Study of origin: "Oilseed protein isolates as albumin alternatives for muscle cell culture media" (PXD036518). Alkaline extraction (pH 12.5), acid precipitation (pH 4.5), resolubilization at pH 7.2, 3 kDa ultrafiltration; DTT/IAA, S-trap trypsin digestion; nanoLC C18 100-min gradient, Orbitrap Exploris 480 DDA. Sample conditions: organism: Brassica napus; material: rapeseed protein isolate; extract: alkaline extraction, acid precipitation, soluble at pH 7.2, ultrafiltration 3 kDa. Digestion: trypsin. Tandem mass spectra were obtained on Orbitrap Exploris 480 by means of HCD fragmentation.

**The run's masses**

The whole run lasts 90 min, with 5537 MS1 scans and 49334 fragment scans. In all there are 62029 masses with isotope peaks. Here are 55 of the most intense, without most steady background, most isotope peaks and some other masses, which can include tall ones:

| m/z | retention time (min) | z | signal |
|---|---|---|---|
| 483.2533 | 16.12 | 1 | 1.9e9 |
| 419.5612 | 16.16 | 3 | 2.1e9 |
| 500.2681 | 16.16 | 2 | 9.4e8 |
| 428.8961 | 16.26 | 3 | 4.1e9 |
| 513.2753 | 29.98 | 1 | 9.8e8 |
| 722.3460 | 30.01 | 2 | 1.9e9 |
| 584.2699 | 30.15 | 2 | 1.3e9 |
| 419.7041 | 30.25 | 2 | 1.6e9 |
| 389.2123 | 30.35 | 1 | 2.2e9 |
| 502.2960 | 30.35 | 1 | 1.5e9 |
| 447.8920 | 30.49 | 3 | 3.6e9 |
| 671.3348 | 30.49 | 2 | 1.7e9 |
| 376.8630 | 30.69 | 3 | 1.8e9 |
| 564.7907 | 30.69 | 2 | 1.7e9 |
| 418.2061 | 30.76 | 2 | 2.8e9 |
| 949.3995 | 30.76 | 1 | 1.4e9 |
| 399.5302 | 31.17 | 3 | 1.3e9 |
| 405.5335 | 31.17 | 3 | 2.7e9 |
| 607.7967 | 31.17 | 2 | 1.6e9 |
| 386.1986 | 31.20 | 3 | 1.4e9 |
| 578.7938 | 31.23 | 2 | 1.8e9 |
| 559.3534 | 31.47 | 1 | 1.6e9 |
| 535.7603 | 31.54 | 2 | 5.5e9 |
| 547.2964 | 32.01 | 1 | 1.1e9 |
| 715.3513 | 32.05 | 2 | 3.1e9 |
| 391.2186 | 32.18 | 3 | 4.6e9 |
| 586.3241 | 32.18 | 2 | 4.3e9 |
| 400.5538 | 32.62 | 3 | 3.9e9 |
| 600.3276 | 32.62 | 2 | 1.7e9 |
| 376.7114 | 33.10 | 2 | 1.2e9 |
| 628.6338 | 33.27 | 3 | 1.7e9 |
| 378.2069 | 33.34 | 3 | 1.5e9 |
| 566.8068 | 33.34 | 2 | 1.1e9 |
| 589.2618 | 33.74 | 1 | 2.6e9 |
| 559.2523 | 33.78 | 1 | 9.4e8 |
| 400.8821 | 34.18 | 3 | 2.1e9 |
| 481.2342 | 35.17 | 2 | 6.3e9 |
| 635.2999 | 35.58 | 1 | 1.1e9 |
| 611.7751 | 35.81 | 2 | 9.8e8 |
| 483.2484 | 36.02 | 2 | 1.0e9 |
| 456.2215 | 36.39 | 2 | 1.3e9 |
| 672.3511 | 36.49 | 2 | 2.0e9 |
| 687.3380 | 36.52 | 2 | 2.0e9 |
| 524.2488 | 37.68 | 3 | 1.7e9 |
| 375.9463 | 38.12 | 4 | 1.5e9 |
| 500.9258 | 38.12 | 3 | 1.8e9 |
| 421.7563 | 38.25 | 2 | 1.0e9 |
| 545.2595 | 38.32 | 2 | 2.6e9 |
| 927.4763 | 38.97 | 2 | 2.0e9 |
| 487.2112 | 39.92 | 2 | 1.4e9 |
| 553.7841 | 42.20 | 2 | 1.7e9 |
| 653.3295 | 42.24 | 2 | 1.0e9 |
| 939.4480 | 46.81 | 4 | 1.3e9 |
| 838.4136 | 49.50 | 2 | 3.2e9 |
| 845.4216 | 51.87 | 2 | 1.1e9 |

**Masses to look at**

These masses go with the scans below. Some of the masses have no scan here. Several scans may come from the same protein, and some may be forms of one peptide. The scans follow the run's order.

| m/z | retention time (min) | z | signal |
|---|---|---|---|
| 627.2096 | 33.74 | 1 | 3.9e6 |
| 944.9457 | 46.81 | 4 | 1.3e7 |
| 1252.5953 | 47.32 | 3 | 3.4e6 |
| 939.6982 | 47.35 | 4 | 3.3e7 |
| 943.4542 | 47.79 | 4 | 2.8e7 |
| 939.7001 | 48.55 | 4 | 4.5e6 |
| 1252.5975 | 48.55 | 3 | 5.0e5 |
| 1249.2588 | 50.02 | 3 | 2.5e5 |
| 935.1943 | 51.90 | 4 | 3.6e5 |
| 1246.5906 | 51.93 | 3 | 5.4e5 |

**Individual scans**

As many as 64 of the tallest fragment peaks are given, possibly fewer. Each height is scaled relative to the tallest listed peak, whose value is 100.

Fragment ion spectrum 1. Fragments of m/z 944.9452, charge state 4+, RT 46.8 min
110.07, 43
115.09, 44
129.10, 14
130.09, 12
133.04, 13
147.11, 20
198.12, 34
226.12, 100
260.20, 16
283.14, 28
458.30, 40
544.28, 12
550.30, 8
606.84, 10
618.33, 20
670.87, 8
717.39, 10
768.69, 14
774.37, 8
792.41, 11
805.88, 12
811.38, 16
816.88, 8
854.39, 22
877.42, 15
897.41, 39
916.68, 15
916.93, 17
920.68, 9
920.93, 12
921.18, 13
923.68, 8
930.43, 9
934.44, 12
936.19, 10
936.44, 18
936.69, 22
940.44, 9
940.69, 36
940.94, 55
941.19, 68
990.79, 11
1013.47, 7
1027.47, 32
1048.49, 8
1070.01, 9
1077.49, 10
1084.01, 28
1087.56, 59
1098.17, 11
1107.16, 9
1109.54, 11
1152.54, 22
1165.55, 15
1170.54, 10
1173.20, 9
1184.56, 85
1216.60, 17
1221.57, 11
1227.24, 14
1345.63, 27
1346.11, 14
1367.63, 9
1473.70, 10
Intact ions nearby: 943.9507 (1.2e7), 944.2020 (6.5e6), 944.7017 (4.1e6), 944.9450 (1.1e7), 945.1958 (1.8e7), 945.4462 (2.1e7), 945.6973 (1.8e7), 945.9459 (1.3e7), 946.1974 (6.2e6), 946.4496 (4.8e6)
Hits: none found

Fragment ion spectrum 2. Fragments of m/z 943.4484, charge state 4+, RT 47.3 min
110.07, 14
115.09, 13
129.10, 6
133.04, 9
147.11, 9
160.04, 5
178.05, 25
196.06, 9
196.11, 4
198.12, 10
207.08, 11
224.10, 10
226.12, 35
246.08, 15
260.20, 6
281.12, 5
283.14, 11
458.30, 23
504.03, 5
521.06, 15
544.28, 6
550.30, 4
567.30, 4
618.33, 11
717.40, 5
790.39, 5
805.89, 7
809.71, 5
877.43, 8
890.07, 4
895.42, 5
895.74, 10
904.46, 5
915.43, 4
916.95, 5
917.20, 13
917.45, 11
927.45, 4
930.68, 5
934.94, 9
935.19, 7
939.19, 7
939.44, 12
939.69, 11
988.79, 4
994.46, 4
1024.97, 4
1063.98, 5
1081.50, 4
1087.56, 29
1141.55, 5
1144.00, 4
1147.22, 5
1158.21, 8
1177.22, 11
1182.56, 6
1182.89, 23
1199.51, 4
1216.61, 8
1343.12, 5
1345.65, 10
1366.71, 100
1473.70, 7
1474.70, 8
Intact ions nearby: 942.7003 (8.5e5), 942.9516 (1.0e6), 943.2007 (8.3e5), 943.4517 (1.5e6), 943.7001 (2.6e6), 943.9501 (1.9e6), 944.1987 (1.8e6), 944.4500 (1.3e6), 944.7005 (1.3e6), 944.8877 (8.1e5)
Hits:
- PQGP[+15.9949]QQRPPLLQQC[+57.0215]C[+57.0215]NELHQEEPLC[+57.0215]VC[+57.0215]PTLK (very weak)
- PQGPQQRP[+15.9949]PLLQQC[+57.0215]C[+57.0215]NELHQEEPLC[+57.0215]VC[+57.0215]PTLK (very weak)
- PQGPQQRPP[+15.9949]LLQQC[+57.0215]C[+57.0215]NELHQEEPLC[+57.0215]VC[+57.0215]PTLK (very weak)
Source protein: Napin (NAP1, P17333) (or a close relative), if the peptide is right
Fragment assignments, taking the likeliest candidate:
ion	m/z
b2	226.12
y9	1087.56
y29+++ isotope	1182.89
y4	458.30
Imm-H	110.07
precursor-NH3++++ isotope	939.44
y5	618.33
precursor-NH3++++ 2nd isotope	939.69
b3	283.14
y11	1345.65
a2	198.12
Imm-C(cam)	133.04
y1	147.11
y7	877.43
y12 isotope	1474.70
y10	1216.61
y12	1473.70
y13++	805.89
precursor-NH3++++	939.19
y2	260.20
y9++	544.28
y1-H2O	129.10
y29+++	1182.56
b7-H2O	790.39
y6	717.40
y17++	1063.98
y18++	1144.00
y19-NH3++	1199.51

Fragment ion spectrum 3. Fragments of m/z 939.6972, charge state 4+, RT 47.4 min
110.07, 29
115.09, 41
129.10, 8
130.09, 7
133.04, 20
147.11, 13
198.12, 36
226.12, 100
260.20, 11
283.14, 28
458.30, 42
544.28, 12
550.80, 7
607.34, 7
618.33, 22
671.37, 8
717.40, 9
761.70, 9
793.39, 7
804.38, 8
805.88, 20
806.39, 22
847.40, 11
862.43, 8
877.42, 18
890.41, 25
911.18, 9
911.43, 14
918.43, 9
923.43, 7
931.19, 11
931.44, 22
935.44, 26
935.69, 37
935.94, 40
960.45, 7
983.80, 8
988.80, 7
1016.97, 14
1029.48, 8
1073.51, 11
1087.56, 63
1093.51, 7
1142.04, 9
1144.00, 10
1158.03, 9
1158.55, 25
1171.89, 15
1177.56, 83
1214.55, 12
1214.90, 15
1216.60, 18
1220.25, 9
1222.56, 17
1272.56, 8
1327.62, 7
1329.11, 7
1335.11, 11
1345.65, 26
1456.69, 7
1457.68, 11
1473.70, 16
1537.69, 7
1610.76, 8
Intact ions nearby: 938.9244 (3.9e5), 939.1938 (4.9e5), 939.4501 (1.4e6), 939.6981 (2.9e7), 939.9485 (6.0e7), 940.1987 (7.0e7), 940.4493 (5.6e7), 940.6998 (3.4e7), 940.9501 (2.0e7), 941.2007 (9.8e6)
Hits:
- PQGPQQ[+0.9840]RPPLLQQC[+57.0215]C[+57.0215]NELHQEEPLC[+57.0215]VC[+57.0215]PTLK (weak)
- PQGPQ[+0.9840]QRPPLLQQC[+57.0215]C[+57.0215]NELHQEEPLC[+57.0215]VC[+57.0215]PTLK (weak)
Source protein: Napin (NAP1, P17333) (or a close relative)
Fragment assignments, taking the likeliest candidate:
ion	m/z
b2	226.12
y29+++	1177.56
y9	1087.56
y4	458.30
precursor-NH3++++ 2nd isotope	935.94
precursor-NH3++++ isotope	935.69
a2	198.12
Imm-H	110.07
b3	283.14
precursor-NH3++++	935.44
y11	1345.65
b22+++	890.41
y28+++	1158.55
y5	618.33
y13++ isotope	806.39
y13++	805.88
Imm-C(cam)	133.04
y7	877.42
y10	1216.60
y12	1473.70
b17++	1016.97
y1	147.11
y9++	544.28
b21+++	847.40
y2	260.20
b18++	1073.51
b22++	1335.11
y18++	1144.00
y6	717.40
b19+++	761.70
y30+++	1220.25
y15-NH3++	918.43
b19++	1142.04
y14++	862.43
b12++	671.37
y13	1610.76
y1-H2O	129.10
b20+++	804.38
b10++	550.80
b7	793.39
b11++	607.34
y1-NH3	130.09
b24+++	960.45

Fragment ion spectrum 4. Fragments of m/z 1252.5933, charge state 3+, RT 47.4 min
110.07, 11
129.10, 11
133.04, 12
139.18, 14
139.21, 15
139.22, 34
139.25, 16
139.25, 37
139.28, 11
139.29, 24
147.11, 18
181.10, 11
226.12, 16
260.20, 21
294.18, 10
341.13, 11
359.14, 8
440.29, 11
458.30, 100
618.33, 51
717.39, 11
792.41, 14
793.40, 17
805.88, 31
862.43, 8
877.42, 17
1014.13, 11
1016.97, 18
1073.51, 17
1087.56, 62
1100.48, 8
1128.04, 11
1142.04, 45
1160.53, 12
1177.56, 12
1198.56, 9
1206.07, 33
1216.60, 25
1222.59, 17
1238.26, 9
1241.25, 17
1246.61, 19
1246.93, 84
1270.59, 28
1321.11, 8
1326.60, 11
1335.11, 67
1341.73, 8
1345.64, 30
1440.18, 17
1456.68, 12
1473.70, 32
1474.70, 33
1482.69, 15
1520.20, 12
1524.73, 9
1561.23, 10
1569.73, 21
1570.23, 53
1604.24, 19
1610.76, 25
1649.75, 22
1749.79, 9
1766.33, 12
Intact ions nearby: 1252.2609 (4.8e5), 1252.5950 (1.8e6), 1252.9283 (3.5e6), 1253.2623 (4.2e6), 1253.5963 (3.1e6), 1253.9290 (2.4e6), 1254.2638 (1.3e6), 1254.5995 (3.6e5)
Hits:
- PQGPQQRPPLLQ[+0.9840]QC[+57.0215]C[+57.0215]NELHQEEPLC[+57.0215]VC[+57.0215]PTLK (moderate)
- PQGPQQRPPLLQQC[+57.0215]C[+57.0215]N[+0.9840]ELHQEEPLC[+57.0215]VC[+57.0215]PTLK (very weak)
Source protein: Napin (NAP1, P17333) (or a close relative)
Fragment assignments, taking the likeliest candidate:
ion	m/z
y4	458.30
precursor-NH3+++	1246.93
b22++	1335.11
y9	1087.56
b26++ isotope	1570.23
y5	618.33
b19++	1142.04
b20++	1206.07
y12 isotope	1474.70
y12	1473.70
y13++	805.88
y11	1345.64
b21++	1270.59
y13	1610.76
y10	1216.60
b27++	1649.75
y2	260.20
b26++	1569.73
y1	147.11
b17++	1016.97
b24++	1440.18
y7	877.42
b18++	1073.51
b2	226.12
y24++	1482.69
b7	792.41
b25++	1520.20
y12-NH3	1456.68
Imm-C(cam)	133.04
y29+++	1177.56
Imm-H	110.07
y1-H2O	129.10
y4-H2O	440.29
y6	717.39
int C[+57.0215]PT-H2O	341.13
b22-NH3++	1326.60
b12	1341.73
y14++	862.43
int C[+57.0215]PT	359.14

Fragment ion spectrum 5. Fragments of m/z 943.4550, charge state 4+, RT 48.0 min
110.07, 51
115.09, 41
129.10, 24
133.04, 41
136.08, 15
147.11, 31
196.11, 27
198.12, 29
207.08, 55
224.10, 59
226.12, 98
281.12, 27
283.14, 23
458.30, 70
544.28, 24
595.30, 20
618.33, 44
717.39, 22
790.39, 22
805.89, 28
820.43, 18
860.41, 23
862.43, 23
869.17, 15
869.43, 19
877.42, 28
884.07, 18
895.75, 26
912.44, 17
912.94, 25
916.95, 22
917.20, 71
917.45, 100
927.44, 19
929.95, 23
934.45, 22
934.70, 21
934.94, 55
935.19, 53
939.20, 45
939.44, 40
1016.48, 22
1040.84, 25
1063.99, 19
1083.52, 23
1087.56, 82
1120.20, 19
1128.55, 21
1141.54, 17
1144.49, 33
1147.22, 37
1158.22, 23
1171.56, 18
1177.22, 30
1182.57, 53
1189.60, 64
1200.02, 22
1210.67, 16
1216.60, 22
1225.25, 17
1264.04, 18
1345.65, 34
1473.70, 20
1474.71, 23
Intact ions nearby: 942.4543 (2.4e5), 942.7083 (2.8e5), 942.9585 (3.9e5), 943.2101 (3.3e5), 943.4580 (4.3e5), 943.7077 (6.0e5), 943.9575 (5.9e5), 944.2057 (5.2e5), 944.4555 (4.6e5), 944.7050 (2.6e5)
Hits:
- PQGP[+15.9949]QQRPPLLQQC[+57.0215]C[+57.0215]NELHQEEPLC[+57.0215]VC[+57.0215]PTLK (very weak)
- PQGPQQRP[+15.9949]PLLQQC[+57.0215]C[+57.0215]NELHQEEPLC[+57.0215]VC[+57.0215]PTLK (very weak)
- PQGPQQRPP[+15.9949]LLQQC[+57.0215]C[+57.0215]NELHQEEPLC[+57.0215]VC[+57.0215]PTLK (very weak)
Source protein: Napin (NAP1, P17333) (or a close relative), if the peptide is right
Fragment assignments, taking the likeliest candidate:
ion	m/z
b2	226.12
y9	1087.56
y4	458.30
y29+++	1182.57
Imm-H	110.07
precursor-NH3++++	939.20
y5	618.33
Imm-C(cam)	133.04
precursor-NH3++++ isotope	939.44
y11	1345.65
y1	147.11
a2	198.12
y13++	805.89
y7	877.42
y9++	544.28
y1-H2O	129.10
b3	283.14
y14++	862.43
y12 isotope	1474.71
y10	1216.60
b7-H2O	790.39
y6	717.39
y12	1473.70
y17++	1063.99
y30+++	1225.25
b11-H2O	1210.67

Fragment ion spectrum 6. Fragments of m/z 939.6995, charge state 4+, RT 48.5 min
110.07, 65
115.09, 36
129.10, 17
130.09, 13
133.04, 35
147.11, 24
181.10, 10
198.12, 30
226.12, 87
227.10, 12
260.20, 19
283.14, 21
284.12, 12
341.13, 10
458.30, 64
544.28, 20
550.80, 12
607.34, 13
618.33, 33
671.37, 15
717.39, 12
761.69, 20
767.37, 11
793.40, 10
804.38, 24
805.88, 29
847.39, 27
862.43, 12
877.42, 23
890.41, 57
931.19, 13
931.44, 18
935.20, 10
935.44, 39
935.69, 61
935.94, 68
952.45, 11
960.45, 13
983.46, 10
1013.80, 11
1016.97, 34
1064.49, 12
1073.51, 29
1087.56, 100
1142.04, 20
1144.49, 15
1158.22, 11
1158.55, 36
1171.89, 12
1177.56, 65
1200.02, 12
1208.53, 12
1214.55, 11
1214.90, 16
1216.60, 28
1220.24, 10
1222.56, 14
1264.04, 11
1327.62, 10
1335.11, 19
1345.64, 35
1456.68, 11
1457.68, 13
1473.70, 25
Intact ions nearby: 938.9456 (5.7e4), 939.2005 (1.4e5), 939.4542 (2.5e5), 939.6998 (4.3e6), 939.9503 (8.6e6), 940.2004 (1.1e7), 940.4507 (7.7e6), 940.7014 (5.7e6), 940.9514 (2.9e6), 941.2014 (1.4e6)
Hits:
- PQGPQQ[+0.9840]RPPLLQQC[+57.0215]C[+57.0215]NELHQEEPLC[+57.0215]VC[+57.0215]PTLK (weak)
- PQGPQ[+0.9840]QRPPLLQQC[+57.0215]C[+57.0215]NELHQEEPLC[+57.0215]VC[+57.0215]PTLK (weak)
- PQ[+0.9840]GPQQRPPLLQQC[+57.0215]C[+57.0215]NELHQEEPLC[+57.0215]VC[+57.0215]PTLK (very weak)
Source protein: Napin (NAP1, P17333) (or a close relative)
Fragment assignments, taking the likeliest candidate:
ion	m/z
y9	1087.56
b2	226.12
precursor-NH3++++ 2nd isotope	935.94
y29+++	1177.56
Imm-H	110.07
y4	458.30
precursor-NH3++++ isotope	935.69
b22+++	890.41
precursor-NH3++++	935.44
y28+++	1158.55
Imm-C(cam)	133.04
y11	1345.64
b17++	1016.97
y5	618.33
a2	198.12
b18++	1073.51
y13++	805.88
y10	1216.60
b21+++	847.39
y12	1473.70
b20+++	804.38
y1	147.11
y7	877.42
b3	283.14
y9++	544.28
b19++	1142.04
b19+++	761.69
y2	260.20
b22++	1335.11
y1-H2O	129.10
b12++	671.37
b24+++	960.45
b11++	607.34
y1-NH3	130.09
y12-NH3 isotope	1457.68
y14++	862.43
y6	717.39
int EP	227.10
b10++	550.80
b25+++	1013.80
b16++	952.45
y12-NH3	1456.68
b7	793.40
precursor-H2O++++	935.20
y30+++	1220.24

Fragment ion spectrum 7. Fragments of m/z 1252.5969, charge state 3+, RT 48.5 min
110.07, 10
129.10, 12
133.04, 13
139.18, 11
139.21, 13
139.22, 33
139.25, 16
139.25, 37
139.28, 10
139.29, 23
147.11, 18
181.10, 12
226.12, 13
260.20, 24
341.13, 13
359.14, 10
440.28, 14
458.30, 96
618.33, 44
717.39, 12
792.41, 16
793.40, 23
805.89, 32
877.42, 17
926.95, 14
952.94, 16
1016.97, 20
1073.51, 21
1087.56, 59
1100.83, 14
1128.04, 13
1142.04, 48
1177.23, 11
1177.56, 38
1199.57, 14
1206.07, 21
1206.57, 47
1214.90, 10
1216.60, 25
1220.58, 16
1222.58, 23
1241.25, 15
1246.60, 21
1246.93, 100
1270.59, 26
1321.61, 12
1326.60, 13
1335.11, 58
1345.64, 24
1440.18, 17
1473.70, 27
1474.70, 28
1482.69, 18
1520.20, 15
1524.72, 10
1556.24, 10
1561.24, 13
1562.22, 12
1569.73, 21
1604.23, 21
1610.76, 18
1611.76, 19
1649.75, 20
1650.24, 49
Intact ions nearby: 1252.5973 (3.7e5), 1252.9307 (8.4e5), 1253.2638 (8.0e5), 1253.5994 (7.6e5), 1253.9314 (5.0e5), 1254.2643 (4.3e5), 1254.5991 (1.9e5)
Hits:
- PQGPQQRPPLLQQC[+57.0215]C[+57.0215]N[+0.9840]ELHQEEPLC[+57.0215]VC[+57.0215]PTLK (weak)
- PQGPQQRPPLLQ[+0.9840]QC[+57.0215]C[+57.0215]NELHQEEPLC[+57.0215]VC[+57.0215]PTLK (very weak)
- PQGPQQRPPLLQQ[+0.9840]C[+57.0215]C[+57.0215]NELHQEEPLC[+57.0215]VC[+57.0215]PTLK (very weak)
Source protein: Napin (NAP1, P17333) (or a close relative)
Fragment assignments, taking the likeliest candidate:
ion	m/z
precursor-NH3+++	1246.93
y4	458.30
y9	1087.56
b22++	1335.11
b27++ isotope	1650.24
b19++	1142.04
b20++ isotope	1206.57
y5	618.33
y29+++	1177.56
y13++	805.89
y12 isotope	1474.70
y12	1473.70
b21++	1270.59
y10	1216.60
y11	1345.64
y2	260.20
b26++	1569.73
b20++	1206.07
precursor-H2O+++	1246.60
b18++	1073.51
b17++	1016.97
b27++	1649.75
y13 isotope	1611.76
y1	147.11
y24++	1482.69
y13	1610.76
y7	877.42
b24++	1440.18
b7	792.41
b25++	1520.20
y15++	926.95
y10-NH3	1199.57
y4-H2O	440.28
int C[+57.0215]PT-H2O	341.13
Imm-C(cam)	133.04
b2	226.12
b22-NH3++	1326.60
y1-H2O	129.10
y6	717.39
int C[+57.0215]PT	359.14
Imm-H	110.07

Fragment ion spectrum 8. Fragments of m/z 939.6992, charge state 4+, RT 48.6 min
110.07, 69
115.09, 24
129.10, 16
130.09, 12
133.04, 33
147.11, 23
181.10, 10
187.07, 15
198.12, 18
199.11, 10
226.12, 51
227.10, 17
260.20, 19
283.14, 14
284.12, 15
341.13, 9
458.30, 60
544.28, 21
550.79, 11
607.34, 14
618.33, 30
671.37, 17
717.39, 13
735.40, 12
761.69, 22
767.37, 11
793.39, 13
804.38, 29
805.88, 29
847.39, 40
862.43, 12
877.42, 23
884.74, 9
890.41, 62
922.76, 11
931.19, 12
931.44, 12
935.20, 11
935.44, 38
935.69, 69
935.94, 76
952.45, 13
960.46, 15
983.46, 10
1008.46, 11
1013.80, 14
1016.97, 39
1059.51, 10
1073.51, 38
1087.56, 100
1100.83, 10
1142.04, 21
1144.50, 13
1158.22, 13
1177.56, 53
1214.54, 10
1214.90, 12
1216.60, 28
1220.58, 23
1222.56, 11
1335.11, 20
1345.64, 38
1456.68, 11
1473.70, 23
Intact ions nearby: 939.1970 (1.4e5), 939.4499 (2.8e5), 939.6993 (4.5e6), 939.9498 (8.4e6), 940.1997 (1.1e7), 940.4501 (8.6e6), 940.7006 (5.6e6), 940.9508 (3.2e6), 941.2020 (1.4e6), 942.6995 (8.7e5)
Hits:
- PQGPQQ[+0.9840]RPPLLQQC[+57.0215]C[+57.0215]NELHQEEPLC[+57.0215]VC[+57.0215]PTLK (weak)
- PQGPQ[+0.9840]QRPPLLQQC[+57.0215]C[+57.0215]NELHQEEPLC[+57.0215]VC[+57.0215]PTLK (very weak)
- PQ[+0.9840]GPQQRPPLLQQC[+57.0215]C[+57.0215]NELHQEEPLC[+57.0215]VC[+57.0215]PTLK (very weak)
Source protein: Napin (NAP1, P17333) (or a close relative)
Fragment assignments, taking the likeliest candidate:
ion	m/z
y9	1087.56
precursor-NH3++++ 2nd isotope	935.94
precursor-NH3++++ isotope	935.69
Imm-H	110.07
b22+++	890.41
y4	458.30
y29+++	1177.56
b2	226.12
b21+++	847.39
b17++	1016.97
y11	1345.64
precursor-NH3++++	935.44
b18++	1073.51
Imm-C(cam)	133.04
y5	618.33
b20+++	804.38
y13++	805.88
y10	1216.60
y12	1473.70
y1	147.11
y7	877.42
b19+++	761.69
y9++	544.28
b19++	1142.04
b22++	1335.11
y2	260.20
a2	198.12
b12++	671.37
int EP	227.10
y1-H2O	129.10
b24+++	960.46
b11++	607.34
b25+++	1013.80
b3	283.14
b16++	952.45
y6	717.39
b7	793.39
y1-NH3	130.09
y14++	862.43
b13++	735.40
precursor-H2O++++	935.20
b10++	550.79
y12-NH3	1456.68
b17-NH3++	1008.46
b23+++	922.76
int PT-H2O	181.10
int PT	199.11

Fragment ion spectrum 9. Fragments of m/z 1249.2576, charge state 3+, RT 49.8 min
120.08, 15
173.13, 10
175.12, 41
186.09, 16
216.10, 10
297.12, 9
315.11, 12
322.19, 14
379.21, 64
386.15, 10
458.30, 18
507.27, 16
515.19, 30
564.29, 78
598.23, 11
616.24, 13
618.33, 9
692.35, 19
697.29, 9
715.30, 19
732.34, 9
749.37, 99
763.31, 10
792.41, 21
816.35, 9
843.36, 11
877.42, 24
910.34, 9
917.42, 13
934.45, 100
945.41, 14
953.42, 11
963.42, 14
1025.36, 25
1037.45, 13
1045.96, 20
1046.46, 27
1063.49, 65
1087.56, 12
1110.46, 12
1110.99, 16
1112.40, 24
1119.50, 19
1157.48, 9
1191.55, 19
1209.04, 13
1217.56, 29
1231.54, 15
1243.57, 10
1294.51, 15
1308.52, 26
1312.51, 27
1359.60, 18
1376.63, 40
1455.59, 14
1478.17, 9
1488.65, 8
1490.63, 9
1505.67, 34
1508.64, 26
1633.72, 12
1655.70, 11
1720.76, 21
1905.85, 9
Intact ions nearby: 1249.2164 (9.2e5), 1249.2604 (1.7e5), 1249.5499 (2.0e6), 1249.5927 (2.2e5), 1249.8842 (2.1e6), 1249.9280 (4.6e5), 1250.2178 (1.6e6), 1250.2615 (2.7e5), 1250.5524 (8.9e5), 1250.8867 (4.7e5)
Hits:
- PQGPQQRPPLLQQC[+47.9847]C[+57.0215]NELHQEEPLC[+57.0215]VC[+57.0215]PTLK (very weak)
Source protein: Napin (NAP1, P17333) (or a close relative), if the peptide is right
Fragment assignments:
ion	m/z
y7	877.42
b7	792.41
y4	458.30
y9	1087.56
precursor-NH3+++	1243.57
y5	618.33

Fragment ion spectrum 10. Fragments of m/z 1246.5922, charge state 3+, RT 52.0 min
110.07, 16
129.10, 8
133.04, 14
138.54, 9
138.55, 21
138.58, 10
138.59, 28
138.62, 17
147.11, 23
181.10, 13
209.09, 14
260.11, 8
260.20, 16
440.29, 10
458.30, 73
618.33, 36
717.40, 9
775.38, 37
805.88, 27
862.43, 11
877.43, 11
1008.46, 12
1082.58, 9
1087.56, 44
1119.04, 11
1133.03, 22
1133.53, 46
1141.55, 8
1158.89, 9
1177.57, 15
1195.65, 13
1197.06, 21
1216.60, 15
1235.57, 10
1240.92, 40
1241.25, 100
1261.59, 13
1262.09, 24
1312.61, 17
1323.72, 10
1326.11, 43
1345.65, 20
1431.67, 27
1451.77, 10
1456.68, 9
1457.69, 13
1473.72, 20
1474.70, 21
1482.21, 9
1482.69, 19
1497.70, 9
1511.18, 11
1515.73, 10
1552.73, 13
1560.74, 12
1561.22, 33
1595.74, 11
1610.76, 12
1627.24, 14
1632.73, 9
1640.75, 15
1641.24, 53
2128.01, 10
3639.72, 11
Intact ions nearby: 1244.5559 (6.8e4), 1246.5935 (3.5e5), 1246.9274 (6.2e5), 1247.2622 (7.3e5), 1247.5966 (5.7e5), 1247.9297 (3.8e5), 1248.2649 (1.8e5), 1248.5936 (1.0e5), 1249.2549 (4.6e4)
Hits:
- PQ[-17.0265]GPQQRPPLLQQC[+57.0215]C[+57.0215]NELHQEEPLC[+57.0215]VC[+57.0215]PTLK (weak)
- PQGPQ[-17.0265]QRPPLLQQC[+57.0215]C[+57.0215]NELHQEEPLC[+57.0215]VC[+57.0215]PTLK (very weak)
- PQGPQQ[-17.0265]RPPLLQQC[+57.0215]C[+57.0215]NELHQEEPLC[+57.0215]VC[+57.0215]PTLK (very weak)
Source protein: Napin (NAP1, P17333) (or a close relative), if the peptide is right
Fragment assignments, taking the likeliest candidate:
ion	m/z
precursor-NH3+++ isotope	1241.25
y4	458.30
b27++ isotope	1641.24
b19++ isotope	1133.53
y9	1087.56
b22++	1326.11
precursor-NH3+++	1240.92
b7	775.38
y5	618.33
y13++	805.88
b21++ isotope	1262.09
y1	147.11
b19++	1133.03
b20++	1197.06
y12	1473.72
y11	1345.65
Imm-H	110.07
y2	260.20
b27++	1640.75
y10	1216.60
b2	209.09
Imm-C(cam)	133.04
a2	181.10
b21++	1261.59
b11	1195.65
y12-NH3 isotope	1457.69
y13	1610.76
b26++	1560.74
y14++	862.43
y7	877.43
b25++	1511.18
b12	1323.72
b13	1451.77
b18	2128.01
y4-H2O	440.29
b10	1082.58
y6	717.40
y12-NH3	1456.68
y24++	1482.21
y1-H2O	129.10
int C[+57.0215]V	260.11

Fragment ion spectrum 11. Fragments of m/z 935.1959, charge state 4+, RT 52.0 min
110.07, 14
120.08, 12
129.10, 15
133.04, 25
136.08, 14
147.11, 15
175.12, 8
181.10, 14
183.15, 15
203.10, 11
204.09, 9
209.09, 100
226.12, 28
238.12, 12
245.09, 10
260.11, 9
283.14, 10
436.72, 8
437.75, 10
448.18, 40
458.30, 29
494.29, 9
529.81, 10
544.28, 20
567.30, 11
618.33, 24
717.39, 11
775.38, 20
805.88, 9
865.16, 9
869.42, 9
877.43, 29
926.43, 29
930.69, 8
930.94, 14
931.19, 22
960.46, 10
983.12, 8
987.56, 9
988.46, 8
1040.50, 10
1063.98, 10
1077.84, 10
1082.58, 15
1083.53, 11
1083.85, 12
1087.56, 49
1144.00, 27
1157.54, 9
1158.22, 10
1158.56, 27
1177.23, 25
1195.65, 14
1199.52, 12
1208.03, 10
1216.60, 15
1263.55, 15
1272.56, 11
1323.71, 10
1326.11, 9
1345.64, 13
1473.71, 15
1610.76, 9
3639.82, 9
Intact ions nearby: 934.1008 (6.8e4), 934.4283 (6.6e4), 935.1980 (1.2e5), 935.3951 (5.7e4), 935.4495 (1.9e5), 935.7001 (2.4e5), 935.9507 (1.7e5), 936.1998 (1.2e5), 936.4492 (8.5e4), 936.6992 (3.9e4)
Hits:
- PQGPQ[-17.0265]QRPPLLQQC[+57.0215]C[+57.0215]NELHQEEPLC[+57.0215]VC[+57.0215]PTLK (very weak)
- PQGPQQ[-17.0265]RPPLLQQC[+57.0215]C[+57.0215]NELHQEEPLC[+57.0215]VC[+57.0215]PTLK (very weak)
Source protein: Napin (NAP1, P17333) (or a close relative), if the peptide is right
Fragment assignments, taking the likeliest candidate:
ion	m/z
b2-NH3	209.09
y9	1087.56
y4	458.30
y7	877.43
b2	226.12
y18++	1144.00
Imm-C(cam)	133.04
y5	618.33
precursor-NH3++++ isotope	931.19
y9++	544.28
b7	775.38
y10	1216.60
y1	147.11
y1-H2O	129.10
y12	1473.71
b10	1082.58
y20-NH3++	1263.55
Imm-H	110.07
precursor-NH3++++	930.94
b11	1195.65
y11	1345.64
y19-NH3++	1199.52
y6	717.39
y25+++	1040.50
y17++	1063.98
y19++	1208.03
b3	283.14
b12	1323.71
int C[+57.0215]V	260.11
b22++	1326.11
y13++	805.88
y13	1610.76
y24+++	988.46
b8++	436.72
precursor-H2O++++	930.69

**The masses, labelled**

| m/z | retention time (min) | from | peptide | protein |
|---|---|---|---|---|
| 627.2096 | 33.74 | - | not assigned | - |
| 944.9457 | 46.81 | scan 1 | not assigned | - |
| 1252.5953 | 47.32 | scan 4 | PQGPQQRPPLLQ[+0.9840]QC[+57.0215]C[+57.0215]NELHQEEPLC[+57.0215]VC[+57.0215]PTLK (site uncertain) | NAP1 (or a close relative) |
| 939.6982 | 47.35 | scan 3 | PQGPQQ[+0.9840]RPPLLQQC[+57.0215]C[+57.0215]NELHQEEPLC[+57.0215]VC[+57.0215]PTLK (site uncertain) | NAP1 (or a close relative) |
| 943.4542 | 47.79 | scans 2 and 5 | PQGP[+15.9949]QQRPPLLQQC[+57.0215]C[+57.0215]NELHQEEPLC[+57.0215]VC[+57.0215]PTLK (only a guess) | NAP1 (or a close relative), if the peptide is right |
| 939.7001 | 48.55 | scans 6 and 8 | PQGPQQ[+0.9840]RPPLLQQC[+57.0215]C[+57.0215]NELHQEEPLC[+57.0215]VC[+57.0215]PTLK (site uncertain) | NAP1 (or a close relative) |
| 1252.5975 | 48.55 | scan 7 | PQGPQQRPPLLQQC[+57.0215]C[+57.0215]N[+0.9840]ELHQEEPLC[+57.0215]VC[+57.0215]PTLK (site uncertain) | NAP1 (or a close relative) |
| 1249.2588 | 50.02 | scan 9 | PQGPQQRPPLLQQC[+47.9847]C[+57.0215]NELHQEEPLC[+57.0215]VC[+57.0215]PTLK (only a guess) | NAP1 (or a close relative), if the peptide is right |
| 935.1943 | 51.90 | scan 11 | PQGPQ[-17.0265]QRPPLLQQC[+57.0215]C[+57.0215]NELHQEEPLC[+57.0215]VC[+57.0215]PTLK (only a guess) | NAP1 (or a close relative), if the peptide is right |
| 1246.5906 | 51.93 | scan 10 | PQ[-17.0265]GPQQRPPLLQQC[+57.0215]C[+57.0215]NELHQEEPLC[+57.0215]VC[+57.0215]PTLK (uncertain) | NAP1 (or a close relative), if the peptide is right |